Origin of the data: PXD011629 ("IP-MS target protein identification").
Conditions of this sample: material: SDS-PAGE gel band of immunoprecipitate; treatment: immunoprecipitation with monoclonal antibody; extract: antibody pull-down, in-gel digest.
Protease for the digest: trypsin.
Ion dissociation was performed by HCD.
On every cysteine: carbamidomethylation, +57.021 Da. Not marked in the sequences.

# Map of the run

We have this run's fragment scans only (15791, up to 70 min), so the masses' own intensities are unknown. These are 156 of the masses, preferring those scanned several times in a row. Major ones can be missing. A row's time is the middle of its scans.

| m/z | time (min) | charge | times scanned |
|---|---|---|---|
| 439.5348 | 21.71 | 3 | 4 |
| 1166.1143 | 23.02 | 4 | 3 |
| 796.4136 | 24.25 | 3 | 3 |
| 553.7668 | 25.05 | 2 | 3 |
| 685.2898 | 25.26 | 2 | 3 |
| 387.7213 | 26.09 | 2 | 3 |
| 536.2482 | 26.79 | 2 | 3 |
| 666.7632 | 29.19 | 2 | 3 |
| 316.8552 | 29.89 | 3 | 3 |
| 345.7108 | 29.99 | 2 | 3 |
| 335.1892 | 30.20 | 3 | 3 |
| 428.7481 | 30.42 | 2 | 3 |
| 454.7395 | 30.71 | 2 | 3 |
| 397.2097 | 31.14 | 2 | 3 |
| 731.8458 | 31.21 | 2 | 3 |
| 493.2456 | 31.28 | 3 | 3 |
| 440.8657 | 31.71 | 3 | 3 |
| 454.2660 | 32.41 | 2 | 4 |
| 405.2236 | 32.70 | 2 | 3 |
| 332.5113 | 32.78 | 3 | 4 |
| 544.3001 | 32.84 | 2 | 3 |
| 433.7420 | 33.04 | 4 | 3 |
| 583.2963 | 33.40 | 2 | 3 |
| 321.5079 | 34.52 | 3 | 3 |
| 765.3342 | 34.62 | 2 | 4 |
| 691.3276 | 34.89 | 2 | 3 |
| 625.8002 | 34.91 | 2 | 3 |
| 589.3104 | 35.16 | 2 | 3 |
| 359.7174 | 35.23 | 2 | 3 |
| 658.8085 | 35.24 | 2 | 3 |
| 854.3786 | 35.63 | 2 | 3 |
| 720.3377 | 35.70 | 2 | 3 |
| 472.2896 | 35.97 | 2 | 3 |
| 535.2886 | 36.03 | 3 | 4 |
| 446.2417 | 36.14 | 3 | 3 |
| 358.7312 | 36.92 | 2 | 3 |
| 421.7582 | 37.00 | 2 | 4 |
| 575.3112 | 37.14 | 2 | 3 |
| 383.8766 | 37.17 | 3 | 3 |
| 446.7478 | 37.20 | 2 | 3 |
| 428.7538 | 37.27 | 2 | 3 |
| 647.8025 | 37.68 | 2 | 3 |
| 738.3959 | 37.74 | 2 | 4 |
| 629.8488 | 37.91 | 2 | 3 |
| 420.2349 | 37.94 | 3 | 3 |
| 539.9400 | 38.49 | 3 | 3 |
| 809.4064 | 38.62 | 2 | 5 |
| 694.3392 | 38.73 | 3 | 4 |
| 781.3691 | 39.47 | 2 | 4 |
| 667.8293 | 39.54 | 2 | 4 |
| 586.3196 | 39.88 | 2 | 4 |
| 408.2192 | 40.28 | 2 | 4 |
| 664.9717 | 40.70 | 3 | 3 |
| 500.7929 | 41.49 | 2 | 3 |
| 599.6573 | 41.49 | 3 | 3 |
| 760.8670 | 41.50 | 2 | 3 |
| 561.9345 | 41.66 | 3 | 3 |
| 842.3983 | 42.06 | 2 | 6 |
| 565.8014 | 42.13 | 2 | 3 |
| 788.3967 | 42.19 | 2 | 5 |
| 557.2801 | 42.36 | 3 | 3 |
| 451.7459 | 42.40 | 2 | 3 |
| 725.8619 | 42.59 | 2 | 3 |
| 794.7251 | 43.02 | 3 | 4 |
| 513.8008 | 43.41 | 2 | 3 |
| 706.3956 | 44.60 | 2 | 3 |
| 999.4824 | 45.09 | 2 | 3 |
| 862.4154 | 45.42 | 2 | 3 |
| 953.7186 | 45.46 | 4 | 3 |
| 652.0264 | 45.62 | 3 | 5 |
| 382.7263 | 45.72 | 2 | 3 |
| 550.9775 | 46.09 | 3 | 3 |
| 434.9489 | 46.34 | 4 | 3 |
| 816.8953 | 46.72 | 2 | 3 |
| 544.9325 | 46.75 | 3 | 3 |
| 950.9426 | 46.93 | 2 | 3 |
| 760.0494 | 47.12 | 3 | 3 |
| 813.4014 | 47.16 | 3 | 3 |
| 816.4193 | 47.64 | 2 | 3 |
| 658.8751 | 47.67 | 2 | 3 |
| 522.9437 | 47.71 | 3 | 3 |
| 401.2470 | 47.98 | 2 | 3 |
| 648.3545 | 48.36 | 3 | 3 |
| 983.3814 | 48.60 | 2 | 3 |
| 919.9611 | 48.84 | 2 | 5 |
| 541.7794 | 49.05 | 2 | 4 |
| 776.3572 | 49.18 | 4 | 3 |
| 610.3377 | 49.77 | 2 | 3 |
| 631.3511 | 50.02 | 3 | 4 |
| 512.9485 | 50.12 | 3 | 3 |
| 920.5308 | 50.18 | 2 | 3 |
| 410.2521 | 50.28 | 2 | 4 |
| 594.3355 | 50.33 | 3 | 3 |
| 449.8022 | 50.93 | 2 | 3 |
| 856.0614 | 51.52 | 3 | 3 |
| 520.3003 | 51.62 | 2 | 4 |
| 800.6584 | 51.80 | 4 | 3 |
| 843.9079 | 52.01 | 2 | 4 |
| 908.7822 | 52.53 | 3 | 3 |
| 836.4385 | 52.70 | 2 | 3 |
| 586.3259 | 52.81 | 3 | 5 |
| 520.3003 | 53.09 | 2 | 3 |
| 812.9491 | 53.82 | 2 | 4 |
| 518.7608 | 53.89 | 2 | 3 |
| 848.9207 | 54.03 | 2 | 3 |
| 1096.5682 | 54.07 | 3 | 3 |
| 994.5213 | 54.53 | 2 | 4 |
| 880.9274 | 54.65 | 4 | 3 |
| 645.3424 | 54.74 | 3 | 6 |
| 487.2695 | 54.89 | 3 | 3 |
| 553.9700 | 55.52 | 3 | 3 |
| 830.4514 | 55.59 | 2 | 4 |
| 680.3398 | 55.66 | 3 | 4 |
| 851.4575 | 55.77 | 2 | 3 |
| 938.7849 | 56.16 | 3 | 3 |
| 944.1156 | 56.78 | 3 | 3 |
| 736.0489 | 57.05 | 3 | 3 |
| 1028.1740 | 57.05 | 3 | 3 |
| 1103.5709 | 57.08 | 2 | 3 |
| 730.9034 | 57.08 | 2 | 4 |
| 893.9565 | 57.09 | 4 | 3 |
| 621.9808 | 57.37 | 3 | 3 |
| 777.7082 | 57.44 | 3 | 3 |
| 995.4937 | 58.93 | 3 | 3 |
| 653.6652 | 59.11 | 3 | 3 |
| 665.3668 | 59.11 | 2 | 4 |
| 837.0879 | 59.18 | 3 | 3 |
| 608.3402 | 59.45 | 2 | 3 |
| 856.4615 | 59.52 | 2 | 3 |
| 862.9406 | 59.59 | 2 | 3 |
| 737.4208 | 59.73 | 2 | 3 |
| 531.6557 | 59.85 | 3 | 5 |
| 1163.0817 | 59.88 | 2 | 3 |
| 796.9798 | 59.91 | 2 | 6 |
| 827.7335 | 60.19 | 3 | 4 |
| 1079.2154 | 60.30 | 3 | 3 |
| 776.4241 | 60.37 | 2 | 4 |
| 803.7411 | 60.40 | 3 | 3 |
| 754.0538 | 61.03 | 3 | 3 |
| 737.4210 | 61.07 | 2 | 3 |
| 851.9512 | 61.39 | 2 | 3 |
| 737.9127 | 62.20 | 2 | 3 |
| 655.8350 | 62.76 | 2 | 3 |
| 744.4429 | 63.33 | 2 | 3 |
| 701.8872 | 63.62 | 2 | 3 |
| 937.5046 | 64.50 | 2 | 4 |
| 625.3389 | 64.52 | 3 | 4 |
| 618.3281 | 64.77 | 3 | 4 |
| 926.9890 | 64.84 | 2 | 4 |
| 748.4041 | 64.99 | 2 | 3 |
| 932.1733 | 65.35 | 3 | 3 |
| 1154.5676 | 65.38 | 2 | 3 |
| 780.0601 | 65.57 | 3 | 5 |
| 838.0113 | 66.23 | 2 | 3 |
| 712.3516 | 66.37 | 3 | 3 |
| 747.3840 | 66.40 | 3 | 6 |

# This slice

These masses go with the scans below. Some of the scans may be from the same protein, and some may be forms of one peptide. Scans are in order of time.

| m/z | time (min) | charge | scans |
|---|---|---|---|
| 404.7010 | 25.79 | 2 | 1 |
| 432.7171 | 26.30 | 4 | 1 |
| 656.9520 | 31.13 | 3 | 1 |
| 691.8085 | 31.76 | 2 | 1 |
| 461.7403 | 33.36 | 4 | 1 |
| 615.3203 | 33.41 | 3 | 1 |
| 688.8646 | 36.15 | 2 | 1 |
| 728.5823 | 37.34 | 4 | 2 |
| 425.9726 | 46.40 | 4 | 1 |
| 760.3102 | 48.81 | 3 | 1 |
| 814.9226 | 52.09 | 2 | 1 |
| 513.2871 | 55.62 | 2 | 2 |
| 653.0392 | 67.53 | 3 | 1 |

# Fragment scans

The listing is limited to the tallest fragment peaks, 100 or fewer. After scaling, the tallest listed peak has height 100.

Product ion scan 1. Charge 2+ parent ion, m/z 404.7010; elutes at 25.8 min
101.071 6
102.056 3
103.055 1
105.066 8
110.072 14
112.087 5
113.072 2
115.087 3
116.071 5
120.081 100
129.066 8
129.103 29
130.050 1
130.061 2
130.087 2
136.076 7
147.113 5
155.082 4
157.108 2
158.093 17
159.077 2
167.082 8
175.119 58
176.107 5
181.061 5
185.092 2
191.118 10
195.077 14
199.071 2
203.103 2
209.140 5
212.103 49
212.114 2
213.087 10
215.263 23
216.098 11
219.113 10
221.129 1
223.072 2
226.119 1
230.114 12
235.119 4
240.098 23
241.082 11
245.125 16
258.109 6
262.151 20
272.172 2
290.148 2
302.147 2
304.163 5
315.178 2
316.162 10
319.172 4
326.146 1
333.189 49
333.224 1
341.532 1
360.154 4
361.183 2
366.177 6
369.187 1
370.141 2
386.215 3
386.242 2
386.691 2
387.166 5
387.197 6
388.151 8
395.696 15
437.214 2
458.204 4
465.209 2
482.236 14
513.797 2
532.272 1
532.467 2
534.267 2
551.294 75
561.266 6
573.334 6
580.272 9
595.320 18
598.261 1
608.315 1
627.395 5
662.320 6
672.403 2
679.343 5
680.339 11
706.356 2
Ions assigned: 175.119 is y(1) +R | 262.151 is y(2) +S | 333.189 is y(3) +A | 551.294 is y(5) +FA | 680.339 is y(6) +E | 258.109 is b(2) +QE | 157.108 is y(1)-H2O | 158.093 is y(1)-NH3 | 245.125 is y(2)-NH3 | 315.178 is y(3)-H2O | 316.162 is y(3)-NH3 | 386.215 is y(4)-H2O | 387.197 is y(4)-NH3 | 534.267 is y(5)-NH3 | 662.320 is y(6)-H2O | 240.098 is b(2)-H2O | 241.082 is b(2)-NH3 | 387.166 is b(3)-H2O | 388.151 is b(3)-NH3 | 458.204 is b(4)-H2O | 101.071 is a(1) | 230.114 is a(2) | 395.696 is parent-H2O^2 | 159.077 is internal AS | 191.118 is internal FA-CO | 219.113 is internal FA | 290.148 is internal FAA | 102.056 is imm. E | 112.087 is imm. R-NH3 | 120.081 is imm. F
Call: QEFAASR [confident]
Source protein: Mitochondrial import inner membrane translocase subunit TIM16 (PAM16, Q9Y3D7, Homo sapiens) (or a close relative)

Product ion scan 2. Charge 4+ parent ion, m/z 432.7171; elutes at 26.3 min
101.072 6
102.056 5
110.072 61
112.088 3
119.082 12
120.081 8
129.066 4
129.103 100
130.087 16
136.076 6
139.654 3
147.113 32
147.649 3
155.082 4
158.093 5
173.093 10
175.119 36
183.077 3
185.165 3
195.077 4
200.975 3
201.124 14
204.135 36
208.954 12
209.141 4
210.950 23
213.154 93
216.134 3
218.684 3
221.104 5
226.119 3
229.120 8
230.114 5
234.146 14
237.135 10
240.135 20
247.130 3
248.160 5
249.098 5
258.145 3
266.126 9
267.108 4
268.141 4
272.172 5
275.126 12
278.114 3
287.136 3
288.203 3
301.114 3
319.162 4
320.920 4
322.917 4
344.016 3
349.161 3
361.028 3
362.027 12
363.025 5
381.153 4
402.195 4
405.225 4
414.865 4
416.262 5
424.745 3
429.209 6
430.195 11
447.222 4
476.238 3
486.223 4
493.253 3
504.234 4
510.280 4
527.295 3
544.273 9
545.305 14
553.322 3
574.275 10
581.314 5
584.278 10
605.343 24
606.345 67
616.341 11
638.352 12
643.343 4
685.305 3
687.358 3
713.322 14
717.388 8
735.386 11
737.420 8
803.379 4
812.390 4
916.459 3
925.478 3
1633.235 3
Ions assigned: 147.113 is y(1) +K | 204.135 is y(2) +G | 319.162 is y(3) +N[Deamidated] | 447.222 is y(4) +Q | 584.278 is y(5) +H | 713.322 is y(6) +E | 812.390 is y(7) +V | 925.478 is y(8) +L | 230.114 is b(2) +TQ | 504.234 is b(4) +HH | 803.379 is b(7) +VEA | 402.195 is b(7)^2 | 916.459 is b(8) +L | 129.103 is y(1)-H2O | 130.087 is y(1)-NH3 | 429.209 is y(4)-H2O | 430.195 is y(4)-NH3 | 349.161 is b(3)-H2O | 486.223 is b(4)-H2O | 476.238 is a(4) | 301.114 is internal QN[Deamidated]G | 381.153 is internal HQN[Deamidated] | 101.072 is imm. Q | 102.056 is imm. E | 110.072 is imm. H
Call: TQHHVEALVEHQN[Deamidated]GK [confident]
Source protein: Large ribosomal subunit protein uL18m (MRPL18, Q9H0U6, Homo sapiens)

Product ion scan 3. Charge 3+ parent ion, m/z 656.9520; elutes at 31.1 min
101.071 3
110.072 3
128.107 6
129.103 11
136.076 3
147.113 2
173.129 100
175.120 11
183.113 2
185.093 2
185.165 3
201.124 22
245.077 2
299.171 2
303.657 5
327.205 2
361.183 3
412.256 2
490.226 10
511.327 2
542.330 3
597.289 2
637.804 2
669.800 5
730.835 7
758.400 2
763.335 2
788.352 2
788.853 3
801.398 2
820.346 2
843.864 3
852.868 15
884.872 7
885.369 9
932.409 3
Ions assigned: 175.120 is y(1) +R | 361.183 is y(3) +GE | 490.226 is y(4) +E | 669.800 is y(11)^2 | 820.346 is y(14)^2 +DAD | 884.872 is y(15)^2 +E | 201.124 is b(2) +TV | 932.409 is y(8)-NH3 | 637.804 is y(11)-CH4SO^2 | 788.352 is y(14)-CH4SO^2 | 852.868 is y(15)-CH4SO^2 | 183.113 is b(2)-H2O | 173.129 is a(2) | 245.077 is internal ED | 788.853 is y(14)-CH4SO^2 isotope | 885.369 is y(15)^2 isotope
Call: TVEDADM[Oxidation]ELTSRDEGER [fairly confident]
Source protein: Anaphase-promoting complex subunit 5 (ANAPC5, Q9UJX4, Homo sapiens)

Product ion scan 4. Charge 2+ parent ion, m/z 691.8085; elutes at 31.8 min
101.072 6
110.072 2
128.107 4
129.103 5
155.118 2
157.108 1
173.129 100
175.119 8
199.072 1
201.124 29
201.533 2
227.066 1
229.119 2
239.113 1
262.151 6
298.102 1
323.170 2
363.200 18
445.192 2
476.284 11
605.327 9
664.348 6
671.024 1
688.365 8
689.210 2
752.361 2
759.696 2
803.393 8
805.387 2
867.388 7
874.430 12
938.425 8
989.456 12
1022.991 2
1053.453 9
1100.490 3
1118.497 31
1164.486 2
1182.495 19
Ions assigned: 175.119 is y(1) +R | 262.151 is y(2) +S | 363.200 is y(3) +T | 476.284 is y(4) +L | 605.327 is y(5) +E | 752.361 is y(6) +M[Oxidation] | 867.388 is y(7) +D | 938.425 is y(8) +A | 1053.453 is y(9) +D | 1182.495 is y(10) +E | 201.124 is b(2) +TV | 445.192 is b(4) +ED | 157.108 is y(1)-H2O | 688.365 is y(6)-CH4SO | 803.393 is y(7)-CH4SO | 874.430 is y(8)-CH4SO | 989.456 is y(9)-CH4SO | 1118.497 is y(10)-CH4SO | 1164.486 is y(10)-H2O | 173.129 is a(2) | 229.119 is internal VE
Call: TVEDADM[Oxidation]ELTSR [confident]
Source protein: Anaphase-promoting complex subunit 5 (ANAPC5, Q9UJX4, Homo sapiens)

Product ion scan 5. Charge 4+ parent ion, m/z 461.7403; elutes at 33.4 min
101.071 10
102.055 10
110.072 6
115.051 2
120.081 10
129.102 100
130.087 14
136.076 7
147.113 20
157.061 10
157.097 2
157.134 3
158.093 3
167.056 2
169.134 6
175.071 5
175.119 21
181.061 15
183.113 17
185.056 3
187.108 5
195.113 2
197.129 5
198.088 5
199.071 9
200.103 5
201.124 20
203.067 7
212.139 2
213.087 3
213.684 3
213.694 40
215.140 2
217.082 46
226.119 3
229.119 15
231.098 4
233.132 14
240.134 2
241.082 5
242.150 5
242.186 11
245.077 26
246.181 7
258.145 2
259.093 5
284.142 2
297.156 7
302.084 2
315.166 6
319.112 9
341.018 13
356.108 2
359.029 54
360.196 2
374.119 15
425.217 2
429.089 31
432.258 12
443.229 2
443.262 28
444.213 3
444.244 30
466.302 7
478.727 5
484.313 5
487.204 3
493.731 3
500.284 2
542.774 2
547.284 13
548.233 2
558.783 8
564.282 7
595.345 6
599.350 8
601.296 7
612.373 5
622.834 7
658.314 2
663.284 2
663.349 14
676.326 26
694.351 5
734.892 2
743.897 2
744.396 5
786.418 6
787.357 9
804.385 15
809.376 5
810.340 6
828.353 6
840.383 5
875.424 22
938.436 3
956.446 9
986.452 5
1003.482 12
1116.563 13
Ions assigned: 147.113 is y(1) +K | 432.258 is y(3) +RE | 547.284 is y(4) +D | 676.326 is y(5) +E | 804.385 is y(6) +Q | 875.424 is y(7) +A | 1003.482 is y(8) +Q | 1116.563 is y(9) +I | 558.783 is y(9)^2 | 622.834 is y(10)^2 +K | 743.897 is y(12)^2 +EL | 229.119 is b(2) +LD | 487.204 is b(4) +EE | 129.102 is y(1)-H2O | 130.087 is y(1)-NH3 | 258.145 is y(2)-H2O | 658.314 is y(5)-H2O | 787.357 is y(6)-NH3 | 986.452 is y(8)-NH3 | 493.731 is y(8)-NH3^2 | 734.892 is y(12)-H2O^2 | 201.124 is a(2) | 356.108 is internal DEE-H2O | 374.119 is internal DEE | 484.313 is internal ELKI | 101.071 is imm. Q | 102.055 is imm. E
Call: LDEELKIQAQEDREK [confident]
Source protein: Mitochondrial import inner membrane translocase subunit TIM16 (PAM16, Q9Y3D7, Homo sapiens) (or a close relative)

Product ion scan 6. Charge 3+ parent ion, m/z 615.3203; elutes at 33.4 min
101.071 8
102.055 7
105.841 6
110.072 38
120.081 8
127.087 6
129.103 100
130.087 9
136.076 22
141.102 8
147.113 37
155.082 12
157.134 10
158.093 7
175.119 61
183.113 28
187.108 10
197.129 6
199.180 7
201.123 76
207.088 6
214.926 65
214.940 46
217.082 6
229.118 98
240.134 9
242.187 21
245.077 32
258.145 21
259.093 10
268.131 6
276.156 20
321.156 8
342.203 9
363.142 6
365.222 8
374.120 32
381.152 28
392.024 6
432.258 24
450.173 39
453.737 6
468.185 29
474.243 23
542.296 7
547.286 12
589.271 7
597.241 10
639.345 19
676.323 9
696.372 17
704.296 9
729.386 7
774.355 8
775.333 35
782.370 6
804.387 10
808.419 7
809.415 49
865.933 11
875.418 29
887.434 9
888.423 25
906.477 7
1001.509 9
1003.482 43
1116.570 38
Same neutral mass as scan 5, at another charge and at about the same time. Shared peaks include scan 5's y(1), y(3), y(4), y(5), y(6), y(7), y(8) and y(9).
Ions assigned: 147.113 is y(1) +K | 276.156 is y(2) +E | 432.258 is y(3) +R | 547.286 is y(4) +D | 676.323 is y(5) +E | 804.387 is y(6) +Q | 875.418 is y(7) +A | 1003.482 is y(8) +Q | 1116.570 is y(9) +I | 808.419 is y(13)^2 | 865.933 is y(14)^2 +D | 229.118 is b(2) +LD | 129.103 is y(1)-H2O | 130.087 is y(1)-NH3 | 258.145 is y(2)-H2O | 201.123 is a(2) | 374.120 is internal DEE | 101.071 is imm. Q | 102.055 is imm. E
Call: LDEELKIQAQEDREK [confident]
Source protein: Mitochondrial import inner membrane translocase subunit TIM16 (PAM16, Q9Y3D7, Homo sapiens) (or a close relative)

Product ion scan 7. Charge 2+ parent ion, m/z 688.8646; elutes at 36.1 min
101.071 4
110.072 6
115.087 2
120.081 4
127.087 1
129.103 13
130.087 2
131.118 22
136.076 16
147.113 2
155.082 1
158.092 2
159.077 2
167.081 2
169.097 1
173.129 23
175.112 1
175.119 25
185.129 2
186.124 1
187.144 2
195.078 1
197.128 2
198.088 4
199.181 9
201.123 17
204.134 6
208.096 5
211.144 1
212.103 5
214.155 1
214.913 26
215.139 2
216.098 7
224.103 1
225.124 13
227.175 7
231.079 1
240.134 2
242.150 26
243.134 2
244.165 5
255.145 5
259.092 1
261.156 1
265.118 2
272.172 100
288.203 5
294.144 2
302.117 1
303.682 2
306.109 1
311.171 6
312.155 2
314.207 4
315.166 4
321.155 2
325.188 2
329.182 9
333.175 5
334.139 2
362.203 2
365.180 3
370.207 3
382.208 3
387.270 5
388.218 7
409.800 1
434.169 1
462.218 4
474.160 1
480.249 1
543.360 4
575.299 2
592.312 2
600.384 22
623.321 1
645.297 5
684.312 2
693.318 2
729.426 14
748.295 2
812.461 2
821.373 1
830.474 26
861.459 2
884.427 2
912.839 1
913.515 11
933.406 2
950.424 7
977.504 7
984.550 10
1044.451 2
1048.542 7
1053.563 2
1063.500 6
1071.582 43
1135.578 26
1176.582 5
Ions assigned: 175.119 is y(1) +R | 288.203 is y(2) +L | 387.270 is y(3) +V | 543.360 is y(5) +GV | 600.384 is y(6) +G | 729.426 is y(7) +E | 830.474 is y(8) +T | 977.504 is y(9) +M[Oxidation] | 1048.542 is y(10) +A | 1135.578 is y(11) +S | 242.150 is b(2) +LQ | 329.182 is b(3) +S | 158.092 is y(1)-NH3 | 812.461 is y(8)-H2O | 913.515 is y(9)-CH4SO | 480.249 is y(9)-H2O^2 | 984.550 is y(10)-CH4SO | 1071.582 is y(11)-CH4SO | 623.321 is y(12)-H2O^2 | 225.124 is b(2)-NH3 | 311.171 is b(3)-H2O | 312.155 is b(3)-NH3 | 382.208 is b(4)-H2O | 214.155 is a(2) | 434.169 is internal QSAM[Oxidation] | 101.071 is imm. Q
Call: LQSAM[Oxidation]TEGGVVLR [confident]
Source protein: Large ribosomal subunit protein uL18m (MRPL18, Q9H0U6, Homo sapiens)

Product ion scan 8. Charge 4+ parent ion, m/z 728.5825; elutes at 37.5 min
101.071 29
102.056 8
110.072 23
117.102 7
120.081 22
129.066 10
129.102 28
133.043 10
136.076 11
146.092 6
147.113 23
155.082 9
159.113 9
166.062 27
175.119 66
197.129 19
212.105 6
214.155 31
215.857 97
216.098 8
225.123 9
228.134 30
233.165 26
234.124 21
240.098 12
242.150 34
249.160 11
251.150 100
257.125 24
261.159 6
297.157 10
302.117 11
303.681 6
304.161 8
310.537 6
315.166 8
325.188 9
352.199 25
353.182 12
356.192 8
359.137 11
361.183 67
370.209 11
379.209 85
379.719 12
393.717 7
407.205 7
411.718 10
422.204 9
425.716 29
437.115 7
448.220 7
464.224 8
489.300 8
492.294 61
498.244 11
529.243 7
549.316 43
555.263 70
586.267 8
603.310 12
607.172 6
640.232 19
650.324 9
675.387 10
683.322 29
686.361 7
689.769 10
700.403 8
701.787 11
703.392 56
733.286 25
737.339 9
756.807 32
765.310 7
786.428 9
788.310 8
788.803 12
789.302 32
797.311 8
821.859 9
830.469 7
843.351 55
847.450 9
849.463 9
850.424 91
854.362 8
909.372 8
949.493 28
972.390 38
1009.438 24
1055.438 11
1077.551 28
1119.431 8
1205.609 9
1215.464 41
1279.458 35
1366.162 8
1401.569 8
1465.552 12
Ions assigned: 175.119 is y(1) +R | 304.161 is y(2) +E | 361.183 is y(3) +G | 498.244 is y(4) +H | 555.263 is y(5) +G | 683.322 is y(6) +Q | 843.351 is y(7) +C | 972.390 is y(8) +E | 1119.431 is y(9) +M[Oxidation] | 1279.458 is y(10) +C | 640.232 is y(10)^2 | 689.769 is y(11)^2 +V | 1465.552 is y(12) +S | 733.286 is y(12)^2 | 797.311 is y(13)^2 +Q | 251.150 is b(2) +IH | 379.209 is b(3) +Q | 492.294 is b(4) +I | 549.316 is b(5) +G | 703.392 is b(7) +PG | 352.199 is b(7)^2 | 850.424 is b(8) +M[Oxidation] | 425.716 is b(8)^2 | 949.493 is b(9) +V | 1077.551 is b(10) +Q | 1205.609 is b(11) +Q | 603.310 is b(11)^2 | 1055.438 is y(9)-CH4SO | 1215.464 is y(10)-CH4SO | 1401.569 is y(12)-CH4SO | 765.310 is y(13)-CH4SO^2 | 788.310 is y(13)-H2O^2 | 788.803 is y(13)-NH3^2 | 909.372 is y(15)-NH3^2 | 686.361 is b(7)-NH3 | 786.428 is b(8)-CH4SO | 155.082 is internal GP | 212.105 is internal GPG | 214.155 is internal QI-CO | 216.098 is internal QS | 228.134 is internal VQ | 242.150 is internal QI | 257.125 is internal QQ | 297.157 is internal QSV-H2O | 302.117 is internal PGM[Oxidation] | 315.166 is internal QSV | 325.188 is internal IGPG | 356.192 is internal VQQ | 359.137 is internal GPGM[Oxidation] | 370.209 is internal QQI | 437.115 is internal CM[Oxidation]E | 529.243 is internal PGM[Oxidation]VQ | 101.071 is imm. Q | 102.056 is imm. E | 110.072 is imm. H | 133.043 is imm. C(cam)
Call: IHQIGPGM[Oxidation]VQQIQSVCM[Oxidation]ECQGHGER [confident]
Source protein: DnaJ homolog subfamily A member 1 (DNAJA1, P31689, Homo sapiens)

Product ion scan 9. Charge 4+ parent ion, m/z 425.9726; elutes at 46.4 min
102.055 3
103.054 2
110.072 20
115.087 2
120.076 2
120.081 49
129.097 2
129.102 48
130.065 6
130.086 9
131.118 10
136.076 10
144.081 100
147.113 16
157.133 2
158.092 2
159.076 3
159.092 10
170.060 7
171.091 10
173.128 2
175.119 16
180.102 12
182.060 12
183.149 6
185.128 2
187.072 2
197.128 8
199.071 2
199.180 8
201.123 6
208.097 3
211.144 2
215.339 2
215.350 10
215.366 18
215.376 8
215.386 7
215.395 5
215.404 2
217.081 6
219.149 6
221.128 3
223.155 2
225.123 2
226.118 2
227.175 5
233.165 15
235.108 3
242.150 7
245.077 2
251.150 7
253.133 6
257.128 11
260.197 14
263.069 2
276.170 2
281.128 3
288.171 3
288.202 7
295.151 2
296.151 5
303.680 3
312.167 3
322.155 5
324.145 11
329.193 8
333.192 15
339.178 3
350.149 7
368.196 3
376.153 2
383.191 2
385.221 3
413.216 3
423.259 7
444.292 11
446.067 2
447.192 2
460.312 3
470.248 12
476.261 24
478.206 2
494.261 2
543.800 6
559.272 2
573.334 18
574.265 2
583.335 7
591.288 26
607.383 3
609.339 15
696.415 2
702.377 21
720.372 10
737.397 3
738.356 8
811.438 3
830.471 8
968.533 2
Ions assigned: 147.113 is y(1) +K | 333.192 is y(2) +W | 470.248 is y(3) +H | 583.335 is y(4) +L | 696.415 is y(5) +L | 811.438 is y(6) +D | 376.153 is b(3) +LM[Oxidation]D | 447.192 is b(4) +A | 129.102 is y(1)-H2O | 130.086 is y(1)-NH3 | 197.128 is b(2)-CH4SO | 383.191 is b(4)-CH4SO | 110.072 is imm. H | 159.092 is imm. W
Call: LM[Oxidation]DALKDSDLLHWK [fairly confident]
Source protein: Anaphase-promoting complex subunit 5 (ANAPC5, Q9UJX4, Homo sapiens)

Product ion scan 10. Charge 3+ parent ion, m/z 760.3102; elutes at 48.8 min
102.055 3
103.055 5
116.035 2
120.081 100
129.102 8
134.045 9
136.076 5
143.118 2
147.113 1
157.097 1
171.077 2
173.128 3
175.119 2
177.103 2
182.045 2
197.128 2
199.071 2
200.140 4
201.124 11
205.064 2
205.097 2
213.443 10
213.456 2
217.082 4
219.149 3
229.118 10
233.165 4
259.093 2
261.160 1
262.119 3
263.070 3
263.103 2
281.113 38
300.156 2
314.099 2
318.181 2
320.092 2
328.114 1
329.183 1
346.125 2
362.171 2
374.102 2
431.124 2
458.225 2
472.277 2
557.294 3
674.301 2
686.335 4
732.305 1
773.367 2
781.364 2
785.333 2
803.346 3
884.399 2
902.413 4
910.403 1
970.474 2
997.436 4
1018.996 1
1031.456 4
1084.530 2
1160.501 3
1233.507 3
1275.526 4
Ions assigned: 134.045 is y(1) +D | 281.113 is y(2) +F | 229.118 is b(2) +VE | 300.156 is b(3) +A | 557.294 is b(5) +KE | 686.335 is b(6) +E | 773.367 is b(7) +S | 902.413 is b(8) +E | 1031.456 is b(9) +E | 1233.507 is b(11) +SD | 116.035 is y(1)-H2O | 263.103 is y(2)-H2O | 884.399 is b(8)-H2O | 201.124 is a(2) | 177.103 is internal GF-CO | 199.071 is internal ES-H2O | 200.140 is internal AK | 205.064 is internal M[Oxidation]G | 205.097 is internal GF | 217.082 is internal ES | 233.165 is internal LF-CO | 259.093 is internal EE | 261.160 is internal LF | 262.119 is internal GFG | 263.070 is internal DM[Oxidation] | 318.181 is internal FGL | 320.092 is internal DM[Oxidation]G | 328.114 is internal EES-H2O | 329.183 is internal EAK | 346.125 is internal EES | 458.225 is internal EAKE | 102.055 is imm. E | 120.081 is imm. F
Call: VEAKEESEESDEDM[Oxidation]GFGLFD [confident]
Source protein: Large ribosomal subunit protein uL10 (RPLP0, P05388, Homo sapiens) (or a close relative)

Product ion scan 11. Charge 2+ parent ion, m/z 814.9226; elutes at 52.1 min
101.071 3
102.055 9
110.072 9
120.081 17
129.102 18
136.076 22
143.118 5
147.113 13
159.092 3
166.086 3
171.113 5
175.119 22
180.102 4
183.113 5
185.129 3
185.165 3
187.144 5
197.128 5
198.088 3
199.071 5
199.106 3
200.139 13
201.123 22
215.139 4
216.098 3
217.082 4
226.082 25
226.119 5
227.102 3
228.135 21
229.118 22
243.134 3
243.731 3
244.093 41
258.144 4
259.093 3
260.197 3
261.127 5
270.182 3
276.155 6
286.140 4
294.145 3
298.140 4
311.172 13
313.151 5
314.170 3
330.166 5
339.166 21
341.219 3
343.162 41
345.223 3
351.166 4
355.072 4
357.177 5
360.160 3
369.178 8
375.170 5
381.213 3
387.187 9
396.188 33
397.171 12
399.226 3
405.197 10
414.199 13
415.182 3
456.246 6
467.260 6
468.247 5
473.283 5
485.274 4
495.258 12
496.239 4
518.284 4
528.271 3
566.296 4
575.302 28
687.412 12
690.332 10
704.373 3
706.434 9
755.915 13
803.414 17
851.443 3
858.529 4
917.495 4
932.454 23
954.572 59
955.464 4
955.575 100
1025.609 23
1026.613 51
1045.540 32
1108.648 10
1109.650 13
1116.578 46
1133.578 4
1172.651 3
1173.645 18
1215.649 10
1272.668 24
Ions assigned: 147.113 is y(1) +K | 276.155 is y(2) +E | 405.197 is y(3) +E | 518.284 is y(4) +L | 575.302 is y(5) +G | 690.332 is y(6) +D | 803.414 is y(7) +I | 932.454 is y(8) +E | 1045.540 is y(9) +L | 1116.578 is y(10) +A | 1215.649 is y(11) +V | 1272.668 is y(12) +G | 244.093 is b(2) +EN | 357.177 is b(3) +L | 414.199 is b(4) +G | 129.102 is y(1)-H2O | 258.144 is y(2)-H2O | 387.187 is y(3)-H2O | 226.082 is b(2)-H2O | 339.166 is b(3)-H2O | 396.188 is b(4)-H2O | 397.171 is b(4)-NH3 | 495.258 is b(5)-H2O | 496.239 is b(5)-NH3 | 566.296 is b(6)-H2O | 102.055 is a(1) | 216.098 is a(2) | 228.135 is internal GVA | 270.182 is internal LGV | 286.140 is internal IDG | 314.170 is internal ALE | 341.219 is internal LGVA | 399.226 is internal IDGL | 415.182 is internal EIDG
Call: ENLGVALEIDGLEEK [confident]
Source protein: Coiled-coil domain-containing protein 167 (CCDC167, Q9P0B6, Homo sapiens)
Likely also present: DLNLM[Oxidation]APGLTIQAVR (2+, m/z 814.45): 175.119 is y(1) | 229.118 is b(2) | 343.162 is b(3) | 345.223 is y(3) | 456.246 is b(4) | 473.283 is y(4) | 687.412 is y(6) | 954.572 is y(9) | 1025.609 is y(10) | 1172.651 is y(11)

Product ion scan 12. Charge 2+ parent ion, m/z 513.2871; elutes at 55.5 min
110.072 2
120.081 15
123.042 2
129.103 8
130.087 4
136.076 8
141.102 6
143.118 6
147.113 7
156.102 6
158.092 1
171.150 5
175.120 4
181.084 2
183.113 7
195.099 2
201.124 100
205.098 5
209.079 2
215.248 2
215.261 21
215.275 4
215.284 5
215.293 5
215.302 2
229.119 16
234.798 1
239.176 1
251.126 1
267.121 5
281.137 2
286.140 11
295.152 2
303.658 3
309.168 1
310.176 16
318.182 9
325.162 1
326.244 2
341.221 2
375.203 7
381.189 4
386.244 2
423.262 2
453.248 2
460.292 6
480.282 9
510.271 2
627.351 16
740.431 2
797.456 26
Ions assigned: 147.113 is y(1) +K | 310.176 is y(2) +Y | 423.262 is y(3) +L | 480.282 is y(4) +G | 627.351 is y(5) +F | 740.431 is y(6) +I | 797.456 is y(7) +G | 229.119 is b(2) +DL | 286.140 is b(3) +G | 129.103 is y(1)-H2O | 130.087 is y(1)-NH3 | 201.124 is a(2) | 205.098 is internal FG | 318.182 is internal GIF | 375.203 is internal GIFG | 120.081 is imm. F | 136.076 is imm. Y
Call: DLGIFGLYK [confident]
Source protein: Electrogenic aspartate/glutamate antiporter SLC25A12, mitochondrial (SLC25A12, O75746, Homo sapiens)

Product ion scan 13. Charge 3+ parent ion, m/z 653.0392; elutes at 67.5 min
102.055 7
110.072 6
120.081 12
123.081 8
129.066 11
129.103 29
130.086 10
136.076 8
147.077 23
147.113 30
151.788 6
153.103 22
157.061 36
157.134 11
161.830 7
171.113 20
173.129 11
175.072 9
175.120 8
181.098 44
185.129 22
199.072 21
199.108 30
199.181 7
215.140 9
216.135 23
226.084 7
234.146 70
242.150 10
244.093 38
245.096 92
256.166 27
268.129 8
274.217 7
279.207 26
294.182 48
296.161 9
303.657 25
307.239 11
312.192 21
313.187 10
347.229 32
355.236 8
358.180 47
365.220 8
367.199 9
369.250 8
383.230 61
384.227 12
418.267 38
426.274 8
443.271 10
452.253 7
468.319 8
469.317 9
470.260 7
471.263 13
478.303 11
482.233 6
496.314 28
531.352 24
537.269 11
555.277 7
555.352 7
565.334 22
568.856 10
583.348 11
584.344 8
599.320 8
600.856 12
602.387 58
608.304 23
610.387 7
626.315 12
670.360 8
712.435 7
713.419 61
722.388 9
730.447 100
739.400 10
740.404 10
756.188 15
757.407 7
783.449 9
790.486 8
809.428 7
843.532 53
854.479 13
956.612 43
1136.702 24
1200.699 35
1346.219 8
Ions assigned: 147.113 is y(1) +K | 234.146 is y(2) +S | 347.229 is y(3) +L | 418.267 is y(4) +A | 531.352 is y(5) +L | 602.387 is y(6) +A | 730.447 is y(7) +Q | 843.532 is y(8) +L | 956.612 is y(9) +L | 1200.699 is y(11) +PM[Oxidation] | 600.856 is y(11)^2 | 175.072 is b(2) +SS | 757.407 is b(8) | 129.103 is y(1)-H2O | 130.086 is y(1)-NH3 | 216.135 is y(2)-H2O | 712.435 is y(7)-H2O | 713.419 is y(7)-NH3 | 1136.702 is y(11)-CH4SO | 568.856 is y(11)-CH4SO^2 | 157.061 is b(2)-H2O | 244.093 is b(3)-H2O | 555.277 is b(6)-H2O | 626.315 is b(7)-H2O | 739.400 is b(8)-H2O | 147.077 is a(2) | 157.134 is internal IA-CO | 171.113 is internal PT-CO | 181.098 is internal PT-H2O | 185.129 is internal IA | 199.108 is internal PT | 215.140 is internal TI | 242.150 is internal LQ | 245.096 is internal PM[Oxidation] | 256.166 is internal ALA | 294.182 is internal PTI-H2O | 312.192 is internal PTI | 313.187 is internal LQA | 355.236 is internal LLQ | 358.180 is internal LPM[Oxidation] | 369.250 is internal ALAL | 383.230 is internal PTIA | 384.227 is internal QALA | 426.274 is internal LLQA | 471.263 is internal LPM[Oxidation]L | 496.314 is internal PTIAL | 599.320 is internal PM[Oxidation]LLQ | 670.360 is internal PM[Oxidation]LLQA
Call: SSSPTIALPM[Oxidation]LLQALALSK [confident]
Source protein: Anaphase-promoting complex subunit 5 (ANAPC5, Q9UJX4, Homo sapiens)

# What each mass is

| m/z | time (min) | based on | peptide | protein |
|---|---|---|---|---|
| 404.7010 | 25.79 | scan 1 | QEFAASR | PAM16 (or a close relative) |
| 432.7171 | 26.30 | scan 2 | TQHHVEALVEHQN[Deamidated]GK | MRPL18 |
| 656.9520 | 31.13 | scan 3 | TVEDADM[Oxidation]ELTSRDEGER | ANAPC5 |
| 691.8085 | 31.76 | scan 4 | TVEDADM[Oxidation]ELTSR | ANAPC5 |
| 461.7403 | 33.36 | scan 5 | LDEELKIQAQEDREK | PAM16 (or a close relative) |
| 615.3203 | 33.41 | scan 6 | LDEELKIQAQEDREK | PAM16 (or a close relative) |
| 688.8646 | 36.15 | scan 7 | LQSAM[Oxidation]TEGGVVLR | MRPL18 |
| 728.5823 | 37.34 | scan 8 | IHQIGPGM[Oxidation]VQQIQSVCM[Oxidation]ECQGHGER | DNAJA1 |
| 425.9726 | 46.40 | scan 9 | LM[Oxidation]DALKDSDLLHWK | ANAPC5 |
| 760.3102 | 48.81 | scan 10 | VEAKEESEESDEDM[Oxidation]GFGLFD | RPLP0 (or a close relative) |
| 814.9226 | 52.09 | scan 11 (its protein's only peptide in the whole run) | ENLGVALEIDGLEEK | CCDC167 (rests on one peptide) |
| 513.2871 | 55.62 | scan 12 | DLGIFGLYK | SLC25A12 |
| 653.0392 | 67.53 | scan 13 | SSSPTIALPM[Oxidation]LLQALALSK | ANAPC5 |

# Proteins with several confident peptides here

- Scans 1, 5 and 6: 2 peptides of Mitochondrial import inner membrane translocase subunit TIM16 (PAM16, Q9Y3D7, Homo sapiens). These scans cover residues 26-32 and 105-119 of its 125 residues. Each could also come from a close relative.
- Scans 2 and 7: 2 peptides of Large ribosomal subunit protein uL18m (MRPL18, Q9H0U6, Homo sapiens). These scans cover residues 86-100 and 161-173 of its 180 residues.
- Scans 3, 4, 9 and 13: 4 peptides of Anaphase-promoting complex subunit 5 (ANAPC5, Q9UJX4, Homo sapiens). These scans cover residues 169-185, 398-411 and 594-612 of its 755 residues.